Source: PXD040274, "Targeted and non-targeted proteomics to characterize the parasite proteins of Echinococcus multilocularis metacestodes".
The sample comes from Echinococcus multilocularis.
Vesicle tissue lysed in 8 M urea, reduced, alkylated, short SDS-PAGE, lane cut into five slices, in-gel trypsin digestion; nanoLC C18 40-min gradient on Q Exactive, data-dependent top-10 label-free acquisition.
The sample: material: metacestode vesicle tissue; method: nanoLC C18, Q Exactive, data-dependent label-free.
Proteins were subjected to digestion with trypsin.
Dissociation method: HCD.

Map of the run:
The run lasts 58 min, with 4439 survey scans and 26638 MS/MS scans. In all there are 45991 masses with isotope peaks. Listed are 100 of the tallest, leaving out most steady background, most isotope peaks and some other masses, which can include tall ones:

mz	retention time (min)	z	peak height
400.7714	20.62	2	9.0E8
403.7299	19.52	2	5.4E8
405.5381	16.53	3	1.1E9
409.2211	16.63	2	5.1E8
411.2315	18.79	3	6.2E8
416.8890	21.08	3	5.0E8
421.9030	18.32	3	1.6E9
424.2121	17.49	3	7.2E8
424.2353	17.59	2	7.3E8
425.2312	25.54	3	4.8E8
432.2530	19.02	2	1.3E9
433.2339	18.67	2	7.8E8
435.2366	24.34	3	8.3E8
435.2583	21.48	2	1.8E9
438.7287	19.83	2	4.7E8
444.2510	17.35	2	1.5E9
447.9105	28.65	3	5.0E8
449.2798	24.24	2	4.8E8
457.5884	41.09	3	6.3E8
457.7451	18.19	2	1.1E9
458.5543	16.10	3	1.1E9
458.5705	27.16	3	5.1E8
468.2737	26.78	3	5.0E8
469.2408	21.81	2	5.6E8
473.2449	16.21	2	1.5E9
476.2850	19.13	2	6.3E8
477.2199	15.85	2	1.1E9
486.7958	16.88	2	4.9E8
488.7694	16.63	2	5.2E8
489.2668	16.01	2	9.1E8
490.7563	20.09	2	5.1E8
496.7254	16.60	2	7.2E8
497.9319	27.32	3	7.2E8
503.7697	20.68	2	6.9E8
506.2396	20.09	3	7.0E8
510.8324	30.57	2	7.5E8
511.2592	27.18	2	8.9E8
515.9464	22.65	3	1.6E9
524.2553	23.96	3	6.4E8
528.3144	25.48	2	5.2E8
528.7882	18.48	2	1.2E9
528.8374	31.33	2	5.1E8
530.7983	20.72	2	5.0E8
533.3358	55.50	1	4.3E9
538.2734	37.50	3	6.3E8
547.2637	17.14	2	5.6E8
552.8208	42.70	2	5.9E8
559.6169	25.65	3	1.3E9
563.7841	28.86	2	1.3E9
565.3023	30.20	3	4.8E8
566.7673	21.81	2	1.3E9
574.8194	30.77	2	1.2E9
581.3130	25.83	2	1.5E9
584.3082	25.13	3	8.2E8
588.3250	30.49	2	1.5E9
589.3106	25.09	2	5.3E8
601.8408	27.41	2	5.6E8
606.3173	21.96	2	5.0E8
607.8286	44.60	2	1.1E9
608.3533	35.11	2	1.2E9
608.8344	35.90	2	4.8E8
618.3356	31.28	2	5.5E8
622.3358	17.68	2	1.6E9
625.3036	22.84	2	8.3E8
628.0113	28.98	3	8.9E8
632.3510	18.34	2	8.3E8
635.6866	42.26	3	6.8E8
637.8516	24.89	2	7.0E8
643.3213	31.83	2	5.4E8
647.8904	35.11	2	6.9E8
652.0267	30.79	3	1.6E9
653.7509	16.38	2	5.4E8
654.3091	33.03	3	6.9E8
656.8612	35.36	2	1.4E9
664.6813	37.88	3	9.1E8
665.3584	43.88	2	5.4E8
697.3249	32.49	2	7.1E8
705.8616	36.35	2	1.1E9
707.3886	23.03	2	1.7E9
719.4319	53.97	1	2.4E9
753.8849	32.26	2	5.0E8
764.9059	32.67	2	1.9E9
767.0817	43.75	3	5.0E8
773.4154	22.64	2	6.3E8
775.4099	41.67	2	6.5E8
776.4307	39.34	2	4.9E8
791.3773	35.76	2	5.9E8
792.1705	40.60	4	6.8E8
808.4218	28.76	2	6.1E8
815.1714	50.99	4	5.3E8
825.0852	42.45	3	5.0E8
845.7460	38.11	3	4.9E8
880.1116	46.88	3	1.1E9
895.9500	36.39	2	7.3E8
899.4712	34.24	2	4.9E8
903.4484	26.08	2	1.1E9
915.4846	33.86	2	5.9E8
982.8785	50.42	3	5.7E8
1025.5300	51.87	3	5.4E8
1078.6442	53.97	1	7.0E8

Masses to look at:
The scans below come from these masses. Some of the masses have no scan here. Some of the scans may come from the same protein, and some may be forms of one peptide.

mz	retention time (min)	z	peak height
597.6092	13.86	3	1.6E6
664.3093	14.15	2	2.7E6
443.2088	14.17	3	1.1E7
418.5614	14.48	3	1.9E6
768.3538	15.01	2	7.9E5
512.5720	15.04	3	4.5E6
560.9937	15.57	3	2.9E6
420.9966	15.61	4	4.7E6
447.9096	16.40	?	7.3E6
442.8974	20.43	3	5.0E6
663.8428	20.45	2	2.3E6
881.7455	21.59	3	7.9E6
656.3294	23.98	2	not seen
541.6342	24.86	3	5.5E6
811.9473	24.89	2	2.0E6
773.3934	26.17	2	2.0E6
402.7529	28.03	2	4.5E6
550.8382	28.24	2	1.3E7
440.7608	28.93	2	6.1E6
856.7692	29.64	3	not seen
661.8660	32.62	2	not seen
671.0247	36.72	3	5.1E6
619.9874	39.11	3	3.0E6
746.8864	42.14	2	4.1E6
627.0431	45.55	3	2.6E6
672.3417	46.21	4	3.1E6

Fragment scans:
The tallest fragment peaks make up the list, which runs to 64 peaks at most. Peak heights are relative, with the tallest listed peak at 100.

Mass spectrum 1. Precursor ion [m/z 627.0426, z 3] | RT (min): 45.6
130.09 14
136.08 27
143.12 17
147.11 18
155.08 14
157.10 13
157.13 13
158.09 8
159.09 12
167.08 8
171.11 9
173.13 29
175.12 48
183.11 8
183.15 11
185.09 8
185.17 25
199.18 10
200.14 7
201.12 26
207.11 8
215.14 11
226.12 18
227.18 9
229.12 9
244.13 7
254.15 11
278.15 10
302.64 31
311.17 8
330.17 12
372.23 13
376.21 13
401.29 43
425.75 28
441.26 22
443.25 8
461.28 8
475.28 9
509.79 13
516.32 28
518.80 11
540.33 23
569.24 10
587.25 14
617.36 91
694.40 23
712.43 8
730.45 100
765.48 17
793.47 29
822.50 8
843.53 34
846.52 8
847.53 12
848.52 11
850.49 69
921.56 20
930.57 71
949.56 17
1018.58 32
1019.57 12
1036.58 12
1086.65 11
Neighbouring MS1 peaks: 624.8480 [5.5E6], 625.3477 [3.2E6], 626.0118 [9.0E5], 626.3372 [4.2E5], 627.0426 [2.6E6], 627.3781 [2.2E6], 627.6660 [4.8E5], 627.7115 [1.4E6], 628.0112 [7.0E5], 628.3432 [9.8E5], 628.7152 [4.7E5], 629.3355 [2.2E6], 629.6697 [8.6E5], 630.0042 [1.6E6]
Peaks accounted for: 143.12: a2, 155.08: internal PG, 157.10: internal GV, 158.09: y1-17, 171.11: b2, 173.13: internal SL-28, 175.12: y1, 183.11: internal SL-18, 199.18: internal LL-28, 201.12: internal SL, 215.14: internal LT, 226.12: internal GVS-18, 227.18: internal LL, 229.12: internal DL, 244.13: internal GVS, 254.15: internal VPG, 311.17: internal PGVG, 330.17: internal LTD, 401.29: y3, 425.75: b9^2, 441.26: b4, 443.25: internal LLTD, 475.28: b10^2, 509.79: b11-18^2, 516.32: y4, 518.80: b11^2, 540.33: b5, 617.36: y5, 694.40: b7, 730.45: y6, 765.48: a8, 793.47: b8, 822.50: a9, 843.53: y7, 850.49: b9, 921.56: a10, 930.57: y8, 949.56: b10, 1018.58: b11-18, 1019.57: b11-17, 1086.65: y10
Possible identities:
1. GLNRVPGVGVSLLTDLIR: 99%
Source protein: Glycerol-3-phosphate dehydrogenase [NAD(+)] (EmuJ_000686100, A0A068YAM8)

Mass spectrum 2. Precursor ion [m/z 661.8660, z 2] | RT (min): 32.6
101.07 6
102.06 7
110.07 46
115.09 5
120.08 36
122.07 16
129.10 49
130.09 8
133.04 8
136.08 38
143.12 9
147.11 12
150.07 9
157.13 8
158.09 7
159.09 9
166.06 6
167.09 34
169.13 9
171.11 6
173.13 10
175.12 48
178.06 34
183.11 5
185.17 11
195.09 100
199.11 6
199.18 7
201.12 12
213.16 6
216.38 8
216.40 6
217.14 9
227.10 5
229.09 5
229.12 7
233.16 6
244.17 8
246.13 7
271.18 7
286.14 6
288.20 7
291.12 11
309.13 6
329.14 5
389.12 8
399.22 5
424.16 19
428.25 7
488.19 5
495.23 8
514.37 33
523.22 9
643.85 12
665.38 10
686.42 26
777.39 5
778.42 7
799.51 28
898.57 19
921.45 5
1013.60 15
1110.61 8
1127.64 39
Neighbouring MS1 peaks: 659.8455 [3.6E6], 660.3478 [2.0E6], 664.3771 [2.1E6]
Peaks accounted for: 110.07: Imm-H, 143.12: internal IG-28, 158.09: y1-17, 167.09: a2, 171.11: internal IG, 175.12: y1, 185.17: internal VI-28, 195.09: b2, 201.12: internal DI-28, 213.16: internal VI, 229.12: internal DI, 271.18: y2-17, 286.14: internal IGD, 288.20: y2, 291.12: b3-18, 309.13: b3, 329.14: internal NDV, 399.22: internal IGDI, 424.16: b4, 495.23: a5, 514.37: y4, 523.22: b5, 686.42: y6, 799.51: y7, 898.57: y8, 1013.60: y9, 1110.61: y10-17, 1127.64: y10
Possible identities:
1. GHNDVIGDILIR isolated at M+1: 99%
Source protein: Intersectin 2 (EmuJ_000513400, A0A068Y3U7)

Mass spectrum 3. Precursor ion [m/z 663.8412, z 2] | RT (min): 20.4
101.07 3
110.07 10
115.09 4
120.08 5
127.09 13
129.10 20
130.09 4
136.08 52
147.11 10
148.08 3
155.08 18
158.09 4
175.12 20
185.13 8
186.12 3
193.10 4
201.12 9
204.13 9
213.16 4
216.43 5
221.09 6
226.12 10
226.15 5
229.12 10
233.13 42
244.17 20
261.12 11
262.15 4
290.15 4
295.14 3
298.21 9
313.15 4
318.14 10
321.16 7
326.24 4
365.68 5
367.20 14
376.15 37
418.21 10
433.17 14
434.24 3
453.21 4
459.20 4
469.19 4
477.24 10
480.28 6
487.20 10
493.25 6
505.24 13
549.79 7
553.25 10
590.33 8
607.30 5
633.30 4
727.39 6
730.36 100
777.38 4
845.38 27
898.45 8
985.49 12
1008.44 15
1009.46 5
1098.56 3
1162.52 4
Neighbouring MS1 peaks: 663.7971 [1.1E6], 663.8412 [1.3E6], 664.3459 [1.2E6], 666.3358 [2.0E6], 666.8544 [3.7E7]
Peaks accounted for: 110.07: Imm-H, 158.09: y1-17, 175.12: y1, 201.12: a2, 229.12: b2, 262.15: y2, 477.24: y4, 493.25: y9^2, 549.79: y10^2, 590.33: y5, 607.30: y11^2, 727.39: y6, 898.45: y8, 985.49: y9, 1098.56: y10
Possible identities:
1. IDLSGNHINTSR: 99%
Source protein: Nuclear rna export factor 1 (EmuJ_000183200, A0A087W0I1)

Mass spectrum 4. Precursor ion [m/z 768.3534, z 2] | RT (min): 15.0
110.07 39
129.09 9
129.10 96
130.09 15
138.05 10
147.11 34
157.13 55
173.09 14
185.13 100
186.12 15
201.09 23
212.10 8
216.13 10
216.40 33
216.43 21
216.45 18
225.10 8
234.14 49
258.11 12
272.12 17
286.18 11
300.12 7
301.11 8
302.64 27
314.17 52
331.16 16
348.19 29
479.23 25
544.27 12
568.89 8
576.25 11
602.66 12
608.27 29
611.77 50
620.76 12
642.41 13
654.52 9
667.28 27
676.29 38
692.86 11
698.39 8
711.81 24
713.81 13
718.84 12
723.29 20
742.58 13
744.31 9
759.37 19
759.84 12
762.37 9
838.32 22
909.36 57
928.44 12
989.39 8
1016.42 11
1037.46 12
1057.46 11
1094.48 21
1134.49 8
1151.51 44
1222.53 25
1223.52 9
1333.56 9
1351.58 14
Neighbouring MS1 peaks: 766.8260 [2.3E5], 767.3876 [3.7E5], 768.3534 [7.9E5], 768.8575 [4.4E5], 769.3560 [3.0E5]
Peaks accounted for: 129.10: y1-18, 130.09: y1-17, 147.11: y1, 157.13: a2, 173.09: internal AE-28, 185.13: b2, 186.12: internal GK, 201.09: internal AE, 216.13: y2-18, 234.14: y2, 258.11: internal EAG, 272.12: internal AEA, 286.18: a3, 314.17: b3, 331.16: y3-17, 348.19: y3, 479.23: y4, 576.25: y11^2, 608.27: y5, 611.77: y12^2, 667.28: y13-18^2, 676.29: y13^2, 698.39: b8, 711.81: y14^2, 723.29: y6, 759.84: precursor-17^2, 838.32: y7, 909.36: y8, 928.44: b10, 1037.46: y9, 1094.48: y10, 1151.51: y11, 1222.53: y12, 1333.56: y13-18, 1351.58: y13
Possible identities:
1. LAEAGGKADDEMNSK: 99%
Source protein: Eukaryotic translation initiation factor 3 subunit G (EmuJ_000068000, A0A087VXR7)

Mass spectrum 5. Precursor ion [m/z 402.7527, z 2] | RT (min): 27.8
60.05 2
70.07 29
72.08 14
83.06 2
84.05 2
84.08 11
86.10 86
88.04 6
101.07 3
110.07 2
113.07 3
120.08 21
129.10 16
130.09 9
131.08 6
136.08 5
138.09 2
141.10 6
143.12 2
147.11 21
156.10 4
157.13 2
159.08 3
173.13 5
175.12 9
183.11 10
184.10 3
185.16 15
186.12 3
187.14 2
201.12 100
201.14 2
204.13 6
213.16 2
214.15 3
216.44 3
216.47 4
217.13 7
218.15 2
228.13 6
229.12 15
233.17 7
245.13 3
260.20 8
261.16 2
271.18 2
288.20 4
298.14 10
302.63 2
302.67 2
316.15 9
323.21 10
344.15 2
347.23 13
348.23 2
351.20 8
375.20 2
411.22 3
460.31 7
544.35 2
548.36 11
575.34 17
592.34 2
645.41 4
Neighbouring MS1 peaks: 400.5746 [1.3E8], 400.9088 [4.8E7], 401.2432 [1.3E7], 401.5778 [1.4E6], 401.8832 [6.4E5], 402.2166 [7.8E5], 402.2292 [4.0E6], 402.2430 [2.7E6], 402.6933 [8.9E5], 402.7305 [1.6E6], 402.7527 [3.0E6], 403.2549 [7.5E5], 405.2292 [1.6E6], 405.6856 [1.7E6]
Peaks accounted for: 72.08: Imm-V, 84.05: Imm-Q-17, 84.08: Imm-K-17, 86.10: Imm-L/I, 101.07: Imm-Q, 120.08: Imm-F, 129.10: y1-18, 130.09: y1-17, 147.11: y1, 185.16: a2, 186.12: y2-18, 204.13: y2, 213.16: b2, 323.21: b3-18, 351.20: y3, 592.34: y5
Possible identities:
1. LVQIFGK: 98%
Source protein: Intersectin 2 (EmuJ_000513400, A0A068Y3U7)
Likely also present: DLDISIK (2+, m/z 402.23): 229.12: b2, 260.20: y2, 344.15: b3, 347.23: y3, 460.31: y4, 575.34: y5

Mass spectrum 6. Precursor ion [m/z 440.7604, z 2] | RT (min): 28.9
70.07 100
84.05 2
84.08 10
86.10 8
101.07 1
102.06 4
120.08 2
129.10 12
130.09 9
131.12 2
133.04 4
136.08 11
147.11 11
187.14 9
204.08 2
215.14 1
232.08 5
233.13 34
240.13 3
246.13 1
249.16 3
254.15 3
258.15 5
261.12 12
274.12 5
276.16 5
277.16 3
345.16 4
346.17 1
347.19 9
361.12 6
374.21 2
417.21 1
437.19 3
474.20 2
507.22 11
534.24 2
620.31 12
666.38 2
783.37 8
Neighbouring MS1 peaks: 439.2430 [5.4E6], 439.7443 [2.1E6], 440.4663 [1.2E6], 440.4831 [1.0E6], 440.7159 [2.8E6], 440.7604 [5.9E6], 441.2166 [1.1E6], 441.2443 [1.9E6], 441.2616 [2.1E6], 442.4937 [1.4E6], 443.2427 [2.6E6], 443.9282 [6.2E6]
Peaks accounted for: 84.08: Imm-K-17, 86.10: Imm-L/I, 120.08: Imm-F, 129.10: y1-18, 130.09: y1-17, 147.11: y1, 187.14: a2, 215.14: b2, 666.38: y6
Possible identities:
1. TLASTFLK: 90%
Source protein: STAM binding protein (EmuJ_000723000, A0A068Y8U9)

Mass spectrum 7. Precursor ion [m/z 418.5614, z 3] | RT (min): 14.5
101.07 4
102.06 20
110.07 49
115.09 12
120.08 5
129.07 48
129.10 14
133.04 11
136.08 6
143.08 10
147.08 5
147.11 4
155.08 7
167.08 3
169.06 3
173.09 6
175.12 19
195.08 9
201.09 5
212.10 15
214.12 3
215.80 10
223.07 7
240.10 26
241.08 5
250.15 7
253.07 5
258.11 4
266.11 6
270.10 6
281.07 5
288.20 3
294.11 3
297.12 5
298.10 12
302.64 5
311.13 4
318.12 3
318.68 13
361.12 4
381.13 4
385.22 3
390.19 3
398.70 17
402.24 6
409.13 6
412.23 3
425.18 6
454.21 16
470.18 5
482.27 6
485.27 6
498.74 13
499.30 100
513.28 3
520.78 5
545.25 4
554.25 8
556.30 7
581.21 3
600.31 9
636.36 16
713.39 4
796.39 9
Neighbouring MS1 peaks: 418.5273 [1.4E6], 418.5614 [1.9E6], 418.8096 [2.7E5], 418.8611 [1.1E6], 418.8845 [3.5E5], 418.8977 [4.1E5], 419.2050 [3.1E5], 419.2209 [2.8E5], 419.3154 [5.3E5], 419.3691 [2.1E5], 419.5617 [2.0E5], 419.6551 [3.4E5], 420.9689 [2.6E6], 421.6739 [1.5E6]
Peaks accounted for: 102.06: Imm-E, 115.09: a2, 143.08: b2, 175.12: y1, 214.12: b3, 485.27: y9^2, 520.78: y10^2, 556.30: y11^2
Possible identities:
1. AAAAAANGVPERR: 90%
Source protein: Eukaryotic translation initiation factor 3 subunit G (EmuJ_000068000, A0A087VXR7)
Likely also present: EQAEC[+57.0215]HPNIR (3+, m/z 418.53): 258.11: b2, 288.20: y2, 402.24: y3, 499.30: y4, 636.36: y5, 796.39: y6

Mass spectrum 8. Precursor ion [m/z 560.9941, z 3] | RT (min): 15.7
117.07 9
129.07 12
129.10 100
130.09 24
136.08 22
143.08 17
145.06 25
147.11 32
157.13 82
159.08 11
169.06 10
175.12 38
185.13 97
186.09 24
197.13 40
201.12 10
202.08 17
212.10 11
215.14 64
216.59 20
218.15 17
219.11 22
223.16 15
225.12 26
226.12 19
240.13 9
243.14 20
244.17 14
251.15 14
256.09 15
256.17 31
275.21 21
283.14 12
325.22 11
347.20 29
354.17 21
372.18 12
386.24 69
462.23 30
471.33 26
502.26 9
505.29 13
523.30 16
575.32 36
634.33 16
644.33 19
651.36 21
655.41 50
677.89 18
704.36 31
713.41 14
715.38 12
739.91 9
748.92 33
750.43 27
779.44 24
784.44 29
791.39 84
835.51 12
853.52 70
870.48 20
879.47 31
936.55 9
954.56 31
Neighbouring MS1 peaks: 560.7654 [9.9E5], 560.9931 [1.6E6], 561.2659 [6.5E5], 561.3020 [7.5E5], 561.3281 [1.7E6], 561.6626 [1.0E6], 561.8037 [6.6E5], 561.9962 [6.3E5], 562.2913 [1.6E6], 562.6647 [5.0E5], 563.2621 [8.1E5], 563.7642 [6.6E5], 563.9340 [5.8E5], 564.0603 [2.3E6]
Peaks accounted for: 129.10: y1-18, 130.09: y1-17, 147.11: y1, 157.13: a2, 185.13: b2, 256.17: b3, 275.21: y2, 325.22: internal PVK, 471.33: y4, 655.41: y6, 677.89: y13^2, 713.41: y14^2, 748.92: y15^2, 784.44: y16^2, 853.52: y8, 936.55: y9-18, 954.56: y9
Possible identities:
1. IAAASANKTPTPSPVKK: 99%
Source protein: Expressed conserved protein (A0A068Y743)

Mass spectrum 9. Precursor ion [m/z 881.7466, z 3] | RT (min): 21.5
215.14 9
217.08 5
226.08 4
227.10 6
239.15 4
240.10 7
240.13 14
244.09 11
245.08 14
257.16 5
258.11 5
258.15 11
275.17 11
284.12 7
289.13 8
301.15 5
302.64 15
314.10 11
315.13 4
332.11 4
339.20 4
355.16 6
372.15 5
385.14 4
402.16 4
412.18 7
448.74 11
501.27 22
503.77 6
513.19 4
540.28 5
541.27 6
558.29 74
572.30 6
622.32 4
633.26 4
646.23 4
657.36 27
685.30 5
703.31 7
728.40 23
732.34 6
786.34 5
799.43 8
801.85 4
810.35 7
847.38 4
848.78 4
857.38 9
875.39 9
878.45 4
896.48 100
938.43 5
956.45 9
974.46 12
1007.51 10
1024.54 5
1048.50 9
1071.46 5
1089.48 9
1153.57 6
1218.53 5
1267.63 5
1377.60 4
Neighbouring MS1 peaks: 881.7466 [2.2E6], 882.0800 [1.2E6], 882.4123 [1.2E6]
Peaks accounted for: 215.14: a2, 217.08: internal DT, 226.08: internal NE-18, 227.10: internal PE, 240.13: internal PAA, 244.09: internal NE, 245.08: internal DE, 257.16: y2-18, 258.15: y2-17, 275.17: y2, 284.12: internal GPE, 289.13: internal C[+57.0215]K, 301.15: internal KGD, 314.10: internal DES-18, 315.13: internal ANE, 332.11: internal DES, 339.20: internal PAAV, 355.16: internal EQP, 372.15: internal NEQ, 402.16: internal ESAN, 412.18: internal GPEQ, 448.74: y9^2, 501.27: y4, 503.77: y10-18^2, 540.28: y5-18, 541.27: y5-17, 558.29: y5, 657.36: y6, 685.30: b6-18, 703.31: b6, 728.40: y7, 786.34: b7-18, 799.43: y8, 810.35: b15^2, 857.38: b8-18, 875.39: b8, 896.48: y9, 956.45: b9-18, 974.46: b9, 1007.51: y10-17, 1024.54: y10, 1071.46: b10-18, 1089.48: b10, 1153.57: y11, 1218.53: b11, 1267.63: y12
Possible identities:
1. ELC[+57.0215]KGDTAVDESANEQPAAVGPEQK: 99%
Source protein: Expressed conserved protein (A0A068Y743)

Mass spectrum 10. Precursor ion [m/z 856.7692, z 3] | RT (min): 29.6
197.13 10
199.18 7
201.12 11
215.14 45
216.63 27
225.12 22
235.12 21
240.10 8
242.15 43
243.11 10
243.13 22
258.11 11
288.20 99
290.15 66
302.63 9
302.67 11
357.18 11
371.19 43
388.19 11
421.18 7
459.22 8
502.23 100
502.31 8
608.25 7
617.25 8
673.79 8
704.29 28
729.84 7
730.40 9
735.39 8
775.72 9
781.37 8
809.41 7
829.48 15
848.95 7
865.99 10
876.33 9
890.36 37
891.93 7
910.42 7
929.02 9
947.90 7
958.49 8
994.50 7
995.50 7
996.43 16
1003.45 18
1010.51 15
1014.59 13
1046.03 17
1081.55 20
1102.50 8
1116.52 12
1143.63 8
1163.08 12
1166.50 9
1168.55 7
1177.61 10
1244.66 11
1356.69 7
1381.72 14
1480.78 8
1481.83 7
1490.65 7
Peaks accounted for: 215.14: a2, 225.12: b2-18, 243.13: b2, 288.20: y2, 388.19: b3-18, 459.22: b4-18, 502.31: y4, 730.40: y6, 775.72: y20^3, 829.48: y7, 865.99: y15^2, 1010.51: y17^2, 1014.59: y9, 1046.03: y18^2, 1081.55: y19^2, 1143.63: y10, 1163.08: y20^2, 1168.55: b10-18, 1244.66: y11, 1381.72: y12
Possible identities:
1. ELYAAC[+57.0215]EHIVHTEGKVEVVDLR isolated at M+1: 99%
Source protein: STAM binding protein (EmuJ_000723000, A0A068Y8U9)

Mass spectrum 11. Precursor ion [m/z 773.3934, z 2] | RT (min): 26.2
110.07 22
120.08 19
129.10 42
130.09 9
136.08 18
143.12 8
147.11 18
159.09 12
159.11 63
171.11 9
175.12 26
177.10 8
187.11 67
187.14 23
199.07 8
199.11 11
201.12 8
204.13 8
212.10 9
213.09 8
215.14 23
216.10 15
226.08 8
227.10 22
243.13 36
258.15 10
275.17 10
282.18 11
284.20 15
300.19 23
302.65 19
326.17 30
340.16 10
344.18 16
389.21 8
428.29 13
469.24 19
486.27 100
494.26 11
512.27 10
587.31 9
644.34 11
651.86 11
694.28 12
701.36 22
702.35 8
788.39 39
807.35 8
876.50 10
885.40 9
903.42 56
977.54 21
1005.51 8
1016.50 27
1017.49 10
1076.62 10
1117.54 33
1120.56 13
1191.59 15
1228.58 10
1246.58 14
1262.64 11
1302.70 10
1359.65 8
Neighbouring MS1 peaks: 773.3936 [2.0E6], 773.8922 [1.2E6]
Peaks accounted for: 129.10: y1-18, 130.09: y1-17, 147.11: y1, 159.11: a2, 171.11: internal TP-28, 187.11: b2, 187.14: internal TL-28, 199.11: internal TP, 212.10: internal PN, 215.14: internal TL, 216.10: internal GGT, 243.13: internal LE, 258.15: y2-17, 275.17: y2, 282.18: b3-18, 300.19: b3, 326.17: internal LET-18, 340.16: internal PNQ, 344.18: internal LET, 389.21: y3, 469.24: y4-17, 486.27: y4, 512.27: b5-18, 587.31: y5, 701.36: y7, 788.39: y8, 885.40: y9-18, 903.42: y9, 1016.50: y10, 1117.54: y11, 1228.58: y12-18, 1246.58: y12
Possible identities:
1. SVLETLDSGGTPNQK: 99%
Source protein: Nuclear rna export factor 1 (EmuJ_000183200, A0A087W0I1)

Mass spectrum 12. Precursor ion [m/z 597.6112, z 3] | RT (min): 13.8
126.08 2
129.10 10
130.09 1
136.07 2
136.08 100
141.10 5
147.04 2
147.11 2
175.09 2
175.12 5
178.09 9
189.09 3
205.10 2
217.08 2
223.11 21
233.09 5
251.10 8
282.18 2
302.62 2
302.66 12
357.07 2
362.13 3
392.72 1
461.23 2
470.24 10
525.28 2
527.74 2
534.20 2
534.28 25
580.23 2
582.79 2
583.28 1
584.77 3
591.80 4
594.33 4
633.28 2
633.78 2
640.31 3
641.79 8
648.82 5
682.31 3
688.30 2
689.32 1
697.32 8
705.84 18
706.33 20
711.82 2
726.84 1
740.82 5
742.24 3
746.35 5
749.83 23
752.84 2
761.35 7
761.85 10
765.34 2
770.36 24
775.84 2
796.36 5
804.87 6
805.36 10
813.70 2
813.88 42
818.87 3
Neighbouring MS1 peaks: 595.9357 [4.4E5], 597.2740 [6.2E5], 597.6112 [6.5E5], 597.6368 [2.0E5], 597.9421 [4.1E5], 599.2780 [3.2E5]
Peaks accounted for: none
Possible identities: unassigned

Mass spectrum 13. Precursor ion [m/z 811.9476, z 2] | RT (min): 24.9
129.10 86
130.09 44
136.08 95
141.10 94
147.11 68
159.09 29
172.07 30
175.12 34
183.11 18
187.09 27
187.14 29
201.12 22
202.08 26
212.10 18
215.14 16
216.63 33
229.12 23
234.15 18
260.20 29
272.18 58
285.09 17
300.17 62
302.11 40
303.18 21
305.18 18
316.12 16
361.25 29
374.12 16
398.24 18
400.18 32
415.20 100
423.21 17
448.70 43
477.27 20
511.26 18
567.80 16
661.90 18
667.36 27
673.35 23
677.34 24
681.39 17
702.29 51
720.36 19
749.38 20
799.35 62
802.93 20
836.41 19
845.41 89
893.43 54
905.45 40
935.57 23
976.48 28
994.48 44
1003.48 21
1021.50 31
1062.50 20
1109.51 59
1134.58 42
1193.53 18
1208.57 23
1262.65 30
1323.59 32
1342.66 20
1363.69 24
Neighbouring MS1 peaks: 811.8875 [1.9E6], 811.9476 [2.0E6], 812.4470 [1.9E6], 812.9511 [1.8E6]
Peaks accounted for: 129.10: y1-18, 130.09: y1-17, 147.11: y1, 172.07: b2, 260.20: y2, 361.25: y3, 511.26: b5, 567.80: b10^2, 661.90: y11^2, 667.36: b6, 673.35: b12-18^2, 802.93: precursor-18^2, 893.43: b8, 1003.48: b9-18, 1021.50: b9, 1134.58: b10, 1262.65: b11, 1363.69: b12
Possible identities:
1. GNEPLRPEQLQTIK: 99%
Source protein: Choline:ethanolaminephosphotransferase 1 (EmuJ_000251900, A0A087W274)

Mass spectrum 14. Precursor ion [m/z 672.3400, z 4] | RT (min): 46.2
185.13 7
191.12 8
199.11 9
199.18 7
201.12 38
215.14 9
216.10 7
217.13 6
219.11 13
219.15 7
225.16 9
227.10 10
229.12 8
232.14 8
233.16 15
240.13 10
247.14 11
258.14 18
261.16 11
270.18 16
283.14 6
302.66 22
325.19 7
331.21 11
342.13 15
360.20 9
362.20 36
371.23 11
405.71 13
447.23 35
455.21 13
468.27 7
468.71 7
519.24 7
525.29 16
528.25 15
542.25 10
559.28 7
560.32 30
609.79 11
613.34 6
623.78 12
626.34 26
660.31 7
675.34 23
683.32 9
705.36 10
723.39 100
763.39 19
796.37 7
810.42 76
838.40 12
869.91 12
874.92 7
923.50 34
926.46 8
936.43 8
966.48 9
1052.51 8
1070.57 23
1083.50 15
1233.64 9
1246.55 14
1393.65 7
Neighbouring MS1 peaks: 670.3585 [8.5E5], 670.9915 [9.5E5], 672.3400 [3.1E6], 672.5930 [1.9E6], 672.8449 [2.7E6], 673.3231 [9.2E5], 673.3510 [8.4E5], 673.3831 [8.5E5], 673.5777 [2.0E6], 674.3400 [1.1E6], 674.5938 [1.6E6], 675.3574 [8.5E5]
Peaks accounted for: 240.13: internal GVT-18, 258.14: internal GVT, 270.18: b3, 331.21: y3, 342.13: internal PED, 362.20: y7^2, 371.23: b4, 405.71: y8^2, 455.21: internal PEDL, 468.27: y4, 525.29: y5, 626.34: y6, 723.39: y7, 810.42: y8, 874.92: y15^2, 923.50: y9, 1070.57: y10, 1233.64: y11
Possible identities:
1. LGVTPEDLIHAC[+57.0215]FYFLSPTGHGVR: 99%
Source protein: Septin (EmuJ_000552000, A0A068Y7B5)

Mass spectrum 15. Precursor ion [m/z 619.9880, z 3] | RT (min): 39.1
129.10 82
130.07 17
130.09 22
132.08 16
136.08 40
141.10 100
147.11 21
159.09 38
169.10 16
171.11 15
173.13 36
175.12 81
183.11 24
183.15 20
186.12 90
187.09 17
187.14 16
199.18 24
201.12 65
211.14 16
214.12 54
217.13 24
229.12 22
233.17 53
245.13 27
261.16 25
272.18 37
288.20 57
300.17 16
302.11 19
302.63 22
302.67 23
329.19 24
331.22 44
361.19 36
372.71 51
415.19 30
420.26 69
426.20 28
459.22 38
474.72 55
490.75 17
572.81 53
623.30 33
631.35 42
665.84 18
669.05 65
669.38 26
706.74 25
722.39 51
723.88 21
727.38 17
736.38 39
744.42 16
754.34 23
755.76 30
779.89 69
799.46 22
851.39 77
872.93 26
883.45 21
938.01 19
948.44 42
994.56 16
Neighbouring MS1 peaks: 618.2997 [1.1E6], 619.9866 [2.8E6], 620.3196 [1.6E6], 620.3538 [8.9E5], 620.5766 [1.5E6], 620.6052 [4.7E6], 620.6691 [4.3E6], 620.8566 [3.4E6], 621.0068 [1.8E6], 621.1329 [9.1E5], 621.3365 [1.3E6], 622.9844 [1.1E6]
Peaks accounted for: 159.09: Imm-W, 175.12: y1, 272.18: a2, 300.17: b2, 331.22: y2, 372.71: y6^2, 572.81: y10^2, 665.84: y12^2, 669.38: y5-18, 722.39: y13^2, 727.38: y6-17, 744.42: y6, 779.89: y14^2, 872.93: y15^2
Possible identities:
1. IWDLADLTADGQLDRR: 99%
Source protein: Intersectin 2 (EmuJ_000513400, A0A068Y3U7)

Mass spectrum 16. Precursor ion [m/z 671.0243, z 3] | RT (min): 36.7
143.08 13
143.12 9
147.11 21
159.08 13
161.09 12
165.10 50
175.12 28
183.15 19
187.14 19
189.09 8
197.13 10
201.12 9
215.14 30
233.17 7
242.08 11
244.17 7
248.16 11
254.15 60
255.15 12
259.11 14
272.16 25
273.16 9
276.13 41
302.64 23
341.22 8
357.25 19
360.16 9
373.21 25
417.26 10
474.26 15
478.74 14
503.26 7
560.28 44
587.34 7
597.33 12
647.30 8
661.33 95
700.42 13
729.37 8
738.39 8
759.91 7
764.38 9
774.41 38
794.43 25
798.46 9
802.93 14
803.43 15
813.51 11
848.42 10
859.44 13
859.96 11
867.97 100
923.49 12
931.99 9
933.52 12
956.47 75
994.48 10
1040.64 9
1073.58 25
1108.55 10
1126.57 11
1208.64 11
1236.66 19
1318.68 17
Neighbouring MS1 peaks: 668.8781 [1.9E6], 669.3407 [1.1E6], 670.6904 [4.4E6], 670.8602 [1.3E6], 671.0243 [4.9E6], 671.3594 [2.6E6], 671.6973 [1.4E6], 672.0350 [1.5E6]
Peaks accounted for: 159.08: internal TG, 175.12: y1, 187.14: internal IT-28, 197.13: internal IT-18, 215.14: internal IT, 254.15: internal ITG-18, 259.11: b2-17, 272.16: internal ITG, 276.13: b2, 417.26: internal FLR, 503.26: y4, 560.28: y5, 661.33: y6, 729.37: y13-17^2, 774.41: y7, 794.43: y14^2, 867.97: y15^2, 923.49: y16-17^2, 931.99: y16^2, 1108.55: y10, 1236.66: b10, 1318.68: y12
Possible identities:
1. FQFLRPINGYITGEQAR isolated at M+1: 99%
Source protein: Intersectin 2 (EmuJ_000513400, A0A068Y3U7)

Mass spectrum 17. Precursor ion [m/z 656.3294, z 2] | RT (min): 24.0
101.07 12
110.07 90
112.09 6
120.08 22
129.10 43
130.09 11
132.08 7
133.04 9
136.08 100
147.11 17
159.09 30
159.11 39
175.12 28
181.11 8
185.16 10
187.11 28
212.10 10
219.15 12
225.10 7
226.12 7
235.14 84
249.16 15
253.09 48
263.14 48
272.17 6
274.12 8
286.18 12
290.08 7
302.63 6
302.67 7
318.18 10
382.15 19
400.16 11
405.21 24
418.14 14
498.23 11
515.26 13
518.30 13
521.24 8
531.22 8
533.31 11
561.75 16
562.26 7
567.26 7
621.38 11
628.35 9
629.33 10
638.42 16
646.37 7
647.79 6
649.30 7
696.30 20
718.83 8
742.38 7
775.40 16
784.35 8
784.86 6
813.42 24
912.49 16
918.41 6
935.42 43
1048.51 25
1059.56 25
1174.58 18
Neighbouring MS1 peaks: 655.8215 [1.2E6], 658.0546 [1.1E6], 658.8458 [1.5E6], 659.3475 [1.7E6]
Peaks accounted for: 110.07: Imm-H, 112.09: Imm-R-17, 120.08: Imm-F, 175.12: y1, 225.10: a2, 253.09: b2, 382.15: b3-18, 400.16: b3, 498.23: y4-17, 515.26: y4, 628.35: y5, 742.38: y6, 813.42: y7, 912.49: y8, 1059.56: y9, 1174.58: y10
Possible identities:
1. HDFVANLPNER: 99%
Source protein: Hypothetical transcript (A0A068Y1J0)

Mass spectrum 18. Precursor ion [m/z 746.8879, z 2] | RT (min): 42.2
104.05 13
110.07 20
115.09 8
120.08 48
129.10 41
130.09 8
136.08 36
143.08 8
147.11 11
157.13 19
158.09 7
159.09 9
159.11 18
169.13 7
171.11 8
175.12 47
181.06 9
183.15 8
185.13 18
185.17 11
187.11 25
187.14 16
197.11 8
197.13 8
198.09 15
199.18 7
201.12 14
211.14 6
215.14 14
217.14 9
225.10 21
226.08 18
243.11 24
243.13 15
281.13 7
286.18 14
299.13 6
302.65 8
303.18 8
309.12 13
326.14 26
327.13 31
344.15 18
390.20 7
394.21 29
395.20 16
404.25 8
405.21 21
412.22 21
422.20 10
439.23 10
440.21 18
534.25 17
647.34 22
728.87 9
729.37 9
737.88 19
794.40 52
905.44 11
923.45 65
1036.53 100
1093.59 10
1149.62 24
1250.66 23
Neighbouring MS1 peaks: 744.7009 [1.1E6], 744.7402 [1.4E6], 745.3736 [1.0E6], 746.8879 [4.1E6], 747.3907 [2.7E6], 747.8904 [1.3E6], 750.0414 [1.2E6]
Peaks accounted for: 120.08: Imm-F, 158.09: y1-17, 175.12: y1, 187.14: internal TI-28, 215.14: internal TI, 225.10: b2-18, 226.08: b2-17, 243.11: b2, 243.13: internal LE, 326.14: b3-18, 327.13: b3-17, 344.15: b3, 390.20: internal LEF, 405.21: y3, 439.23: b4-18, 440.21: b4-17, 534.25: y4, 647.34: y5, 737.88: precursor-18^2, 794.40: y6, 905.44: y7-18, 923.45: y7, 1036.53: y8, 1149.62: y9, 1250.66: y10
Possible identities:
1. QNTILEFIETER: 99%
Source protein: Intersectin 2 (EmuJ_000513400, A0A068Y3U7)

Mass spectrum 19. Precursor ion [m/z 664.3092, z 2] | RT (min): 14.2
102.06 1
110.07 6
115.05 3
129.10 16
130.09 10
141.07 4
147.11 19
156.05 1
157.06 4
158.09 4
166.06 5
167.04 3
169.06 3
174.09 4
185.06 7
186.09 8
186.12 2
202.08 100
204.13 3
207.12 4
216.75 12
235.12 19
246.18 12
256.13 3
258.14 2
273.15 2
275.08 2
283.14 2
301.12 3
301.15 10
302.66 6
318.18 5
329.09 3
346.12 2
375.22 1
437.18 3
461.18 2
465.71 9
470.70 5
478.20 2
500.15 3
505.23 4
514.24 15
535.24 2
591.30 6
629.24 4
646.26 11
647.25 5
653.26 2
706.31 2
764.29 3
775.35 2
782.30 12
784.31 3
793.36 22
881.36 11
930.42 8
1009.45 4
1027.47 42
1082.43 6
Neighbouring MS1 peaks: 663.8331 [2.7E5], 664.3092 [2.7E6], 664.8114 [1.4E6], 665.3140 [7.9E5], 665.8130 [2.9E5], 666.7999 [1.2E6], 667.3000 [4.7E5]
Peaks accounted for: 102.06: Imm-E, 110.07: Imm-H, 129.10: y1-18, 130.09: y1-17, 147.11: y1, 174.09: a2, 185.06: b2-17, 202.08: b2, 207.12: internal PH-28, 235.12: internal PH, 246.18: y2, 273.15: a3, 283.14: b3-18, 301.15: b3, 346.12: internal SEE, 375.22: y3, 437.18: internal PHSD, 465.71: y8^2, 505.23: y9-18^2, 514.24: y9^2, 591.30: y5, 653.26: internal PHSDSE, 775.35: y7-18, 793.36: y7, 930.42: y8, 1009.45: y9-18, 1027.47: y9, 1082.43: b10
Possible identities:
1. SNVPHSDSEEVK: 99%
Source protein: Expressed conserved protein (A0A068Y743)

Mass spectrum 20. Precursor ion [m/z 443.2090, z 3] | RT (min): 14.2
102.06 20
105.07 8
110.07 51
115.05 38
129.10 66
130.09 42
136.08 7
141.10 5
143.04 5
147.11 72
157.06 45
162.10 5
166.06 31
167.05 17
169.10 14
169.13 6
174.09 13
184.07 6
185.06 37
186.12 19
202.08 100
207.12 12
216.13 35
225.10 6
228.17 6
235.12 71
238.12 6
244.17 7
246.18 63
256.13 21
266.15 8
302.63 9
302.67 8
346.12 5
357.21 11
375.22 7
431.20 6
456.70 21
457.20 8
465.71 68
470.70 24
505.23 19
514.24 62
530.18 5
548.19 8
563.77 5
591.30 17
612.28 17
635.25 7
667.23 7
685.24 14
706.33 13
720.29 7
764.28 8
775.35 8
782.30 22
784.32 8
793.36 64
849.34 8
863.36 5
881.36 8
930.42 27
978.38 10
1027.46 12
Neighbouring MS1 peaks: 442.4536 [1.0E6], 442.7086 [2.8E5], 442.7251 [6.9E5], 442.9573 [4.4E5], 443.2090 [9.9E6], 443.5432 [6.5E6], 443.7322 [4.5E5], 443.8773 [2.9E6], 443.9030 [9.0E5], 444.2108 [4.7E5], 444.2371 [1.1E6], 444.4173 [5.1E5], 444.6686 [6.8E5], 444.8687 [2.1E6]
Same neutral mass as scan 19, at another charge and at about the same time. The peaks in common include that scan's y2, y3, y5, y7, y8, y8^2, y9 and y9^2.
Peaks accounted for: 102.06: Imm-E, 110.07: Imm-H, 129.10: y1-18, 130.09: y1-17, 147.11: y1, 174.09: a2, 184.07: b2-18, 185.06: b2-17, 202.08: b2, 207.12: internal PH-28, 225.10: internal HS, 228.17: y2-18, 235.12: internal PH, 246.18: y2, 346.12: internal SEE, 357.21: y3-18, 375.22: y3, 456.70: y8-18^2, 457.20: y8-17^2, 465.71: y8^2, 505.23: y9-18^2, 514.24: y9^2, 563.77: y10^2, 591.30: y5, 612.28: y11-17^2, 706.33: y6, 720.29: b7-17, 775.35: y7-18, 793.36: y7, 930.42: y8, 1027.46: y9
Possible identities:
1. SNVPHSDSEEVK: 99%
Source protein: Expressed conserved protein (A0A068Y743)

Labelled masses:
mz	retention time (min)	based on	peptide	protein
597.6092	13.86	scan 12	unassigned	-
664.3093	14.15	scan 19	SNVPHSDSEEVK	Expressed conserved protein (A0A068Y743)
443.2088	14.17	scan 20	SNVPHSDSEEVK	Expressed conserved protein (A0A068Y743)
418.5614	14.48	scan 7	AAAAAANGVPERR	Eukaryotic translation initiation factor 3 subunit G (A0A087VXR7)
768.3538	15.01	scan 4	LAEAGGKADDEMNSK	Eukaryotic translation initiation factor 3 subunit G (A0A087VXR7)
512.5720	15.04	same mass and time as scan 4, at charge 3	LAEAGGKADDEMNSK	Eukaryotic translation initiation factor 3 subunit G (A0A087VXR7)
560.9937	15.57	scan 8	IAAASANKTPTPSPVKK	Expressed conserved protein (A0A068Y743)
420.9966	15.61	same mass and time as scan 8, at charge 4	IAAASANKTPTPSPVKK	Expressed conserved protein (A0A068Y743)
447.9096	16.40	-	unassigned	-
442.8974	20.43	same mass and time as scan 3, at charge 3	IDLSGNHINTSR	Nuclear rna export factor 1 (A0A087W0I1)
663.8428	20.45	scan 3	IDLSGNHINTSR	Nuclear rna export factor 1 (A0A087W0I1)
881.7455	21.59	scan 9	ELC[+57.0215]KGDTAVDESANEQPAAVGPEQK	Expressed conserved protein (A0A068Y743)
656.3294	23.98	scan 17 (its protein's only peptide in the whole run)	HDFVANLPNER	Hypothetical transcript (A0A068Y1J0) (rests on one peptide)
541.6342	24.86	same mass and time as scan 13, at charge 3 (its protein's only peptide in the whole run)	GNEPLRPEQLQTIK	Choline:ethanolaminephosphotransferase 1 (A0A087W274) (rests on one peptide)
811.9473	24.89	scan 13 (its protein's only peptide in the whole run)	GNEPLRPEQLQTIK	Choline:ethanolaminephosphotransferase 1 (A0A087W274) (rests on one peptide)
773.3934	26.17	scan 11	SVLETLDSGGTPNQK	Nuclear rna export factor 1 (A0A087W0I1)
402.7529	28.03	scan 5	LVQIFGK	Intersectin 2 (A0A068Y3U7)
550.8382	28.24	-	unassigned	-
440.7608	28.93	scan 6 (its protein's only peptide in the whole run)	TLASTFLK	STAM binding protein (A0A068Y8U9) (rests on one peptide)
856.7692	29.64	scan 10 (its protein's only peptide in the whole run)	ELYAAC[+57.0215]EHIVHTEGKVEVVDLR isolated at M+1	STAM binding protein (A0A068Y8U9) (rests on one peptide)
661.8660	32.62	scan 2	GHNDVIGDILIR isolated at M+1	Intersectin 2 (A0A068Y3U7)
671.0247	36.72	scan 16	FQFLRPINGYITGEQAR isolated at M+1	Intersectin 2 (A0A068Y3U7)
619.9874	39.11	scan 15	IWDLADLTADGQLDRR	Intersectin 2 (A0A068Y3U7)
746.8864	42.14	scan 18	QNTILEFIETER	Intersectin 2 (A0A068Y3U7)
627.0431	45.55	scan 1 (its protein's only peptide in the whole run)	GLNRVPGVGVSLLTDLIR	Glycerol-3-phosphate dehydrogenase [NAD(+)] (A0A068YAM8) (rests on one peptide)
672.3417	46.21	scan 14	LGVTPEDLIHAC[+57.0215]FYFLSPTGHGVR	Septin (A0A068Y7B5)

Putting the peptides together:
- Scans 2, 5, 15, 16 and 18: 5 peptides of Intersectin 2 (EmuJ_000513400, A0A068Y3U7). These scans cover residues 21-37, 53-68, 1056-1067, 1094-1100 and 1125-1136 of its 1640 residues.
- Scans 3 and 11: 2 peptides of Nuclear rna export factor 1 (EmuJ_000183200, A0A087W0I1). These scans cover residues 280-291 and 430-444 of its 661 residues.
- Scans 4 and 7: 2 peptides of Eukaryotic translation initiation factor 3 subunit G (EmuJ_000068000, A0A087VXR7). These scans cover residues 97-111 and 188-200 of its 286 residues.
- Scans 6 and 10: 2 peptides of STAM binding protein (EmuJ_000723000, A0A068Y8U9). These scans cover residues 220-227 and 364-385 of its 385 residues.
- Scans 8, 9, 19 and 20: 3 peptides of Expressed conserved protein (A0A068Y743). These scans cover residues 21-37, 130-141 and 190-214 of its 231 residues.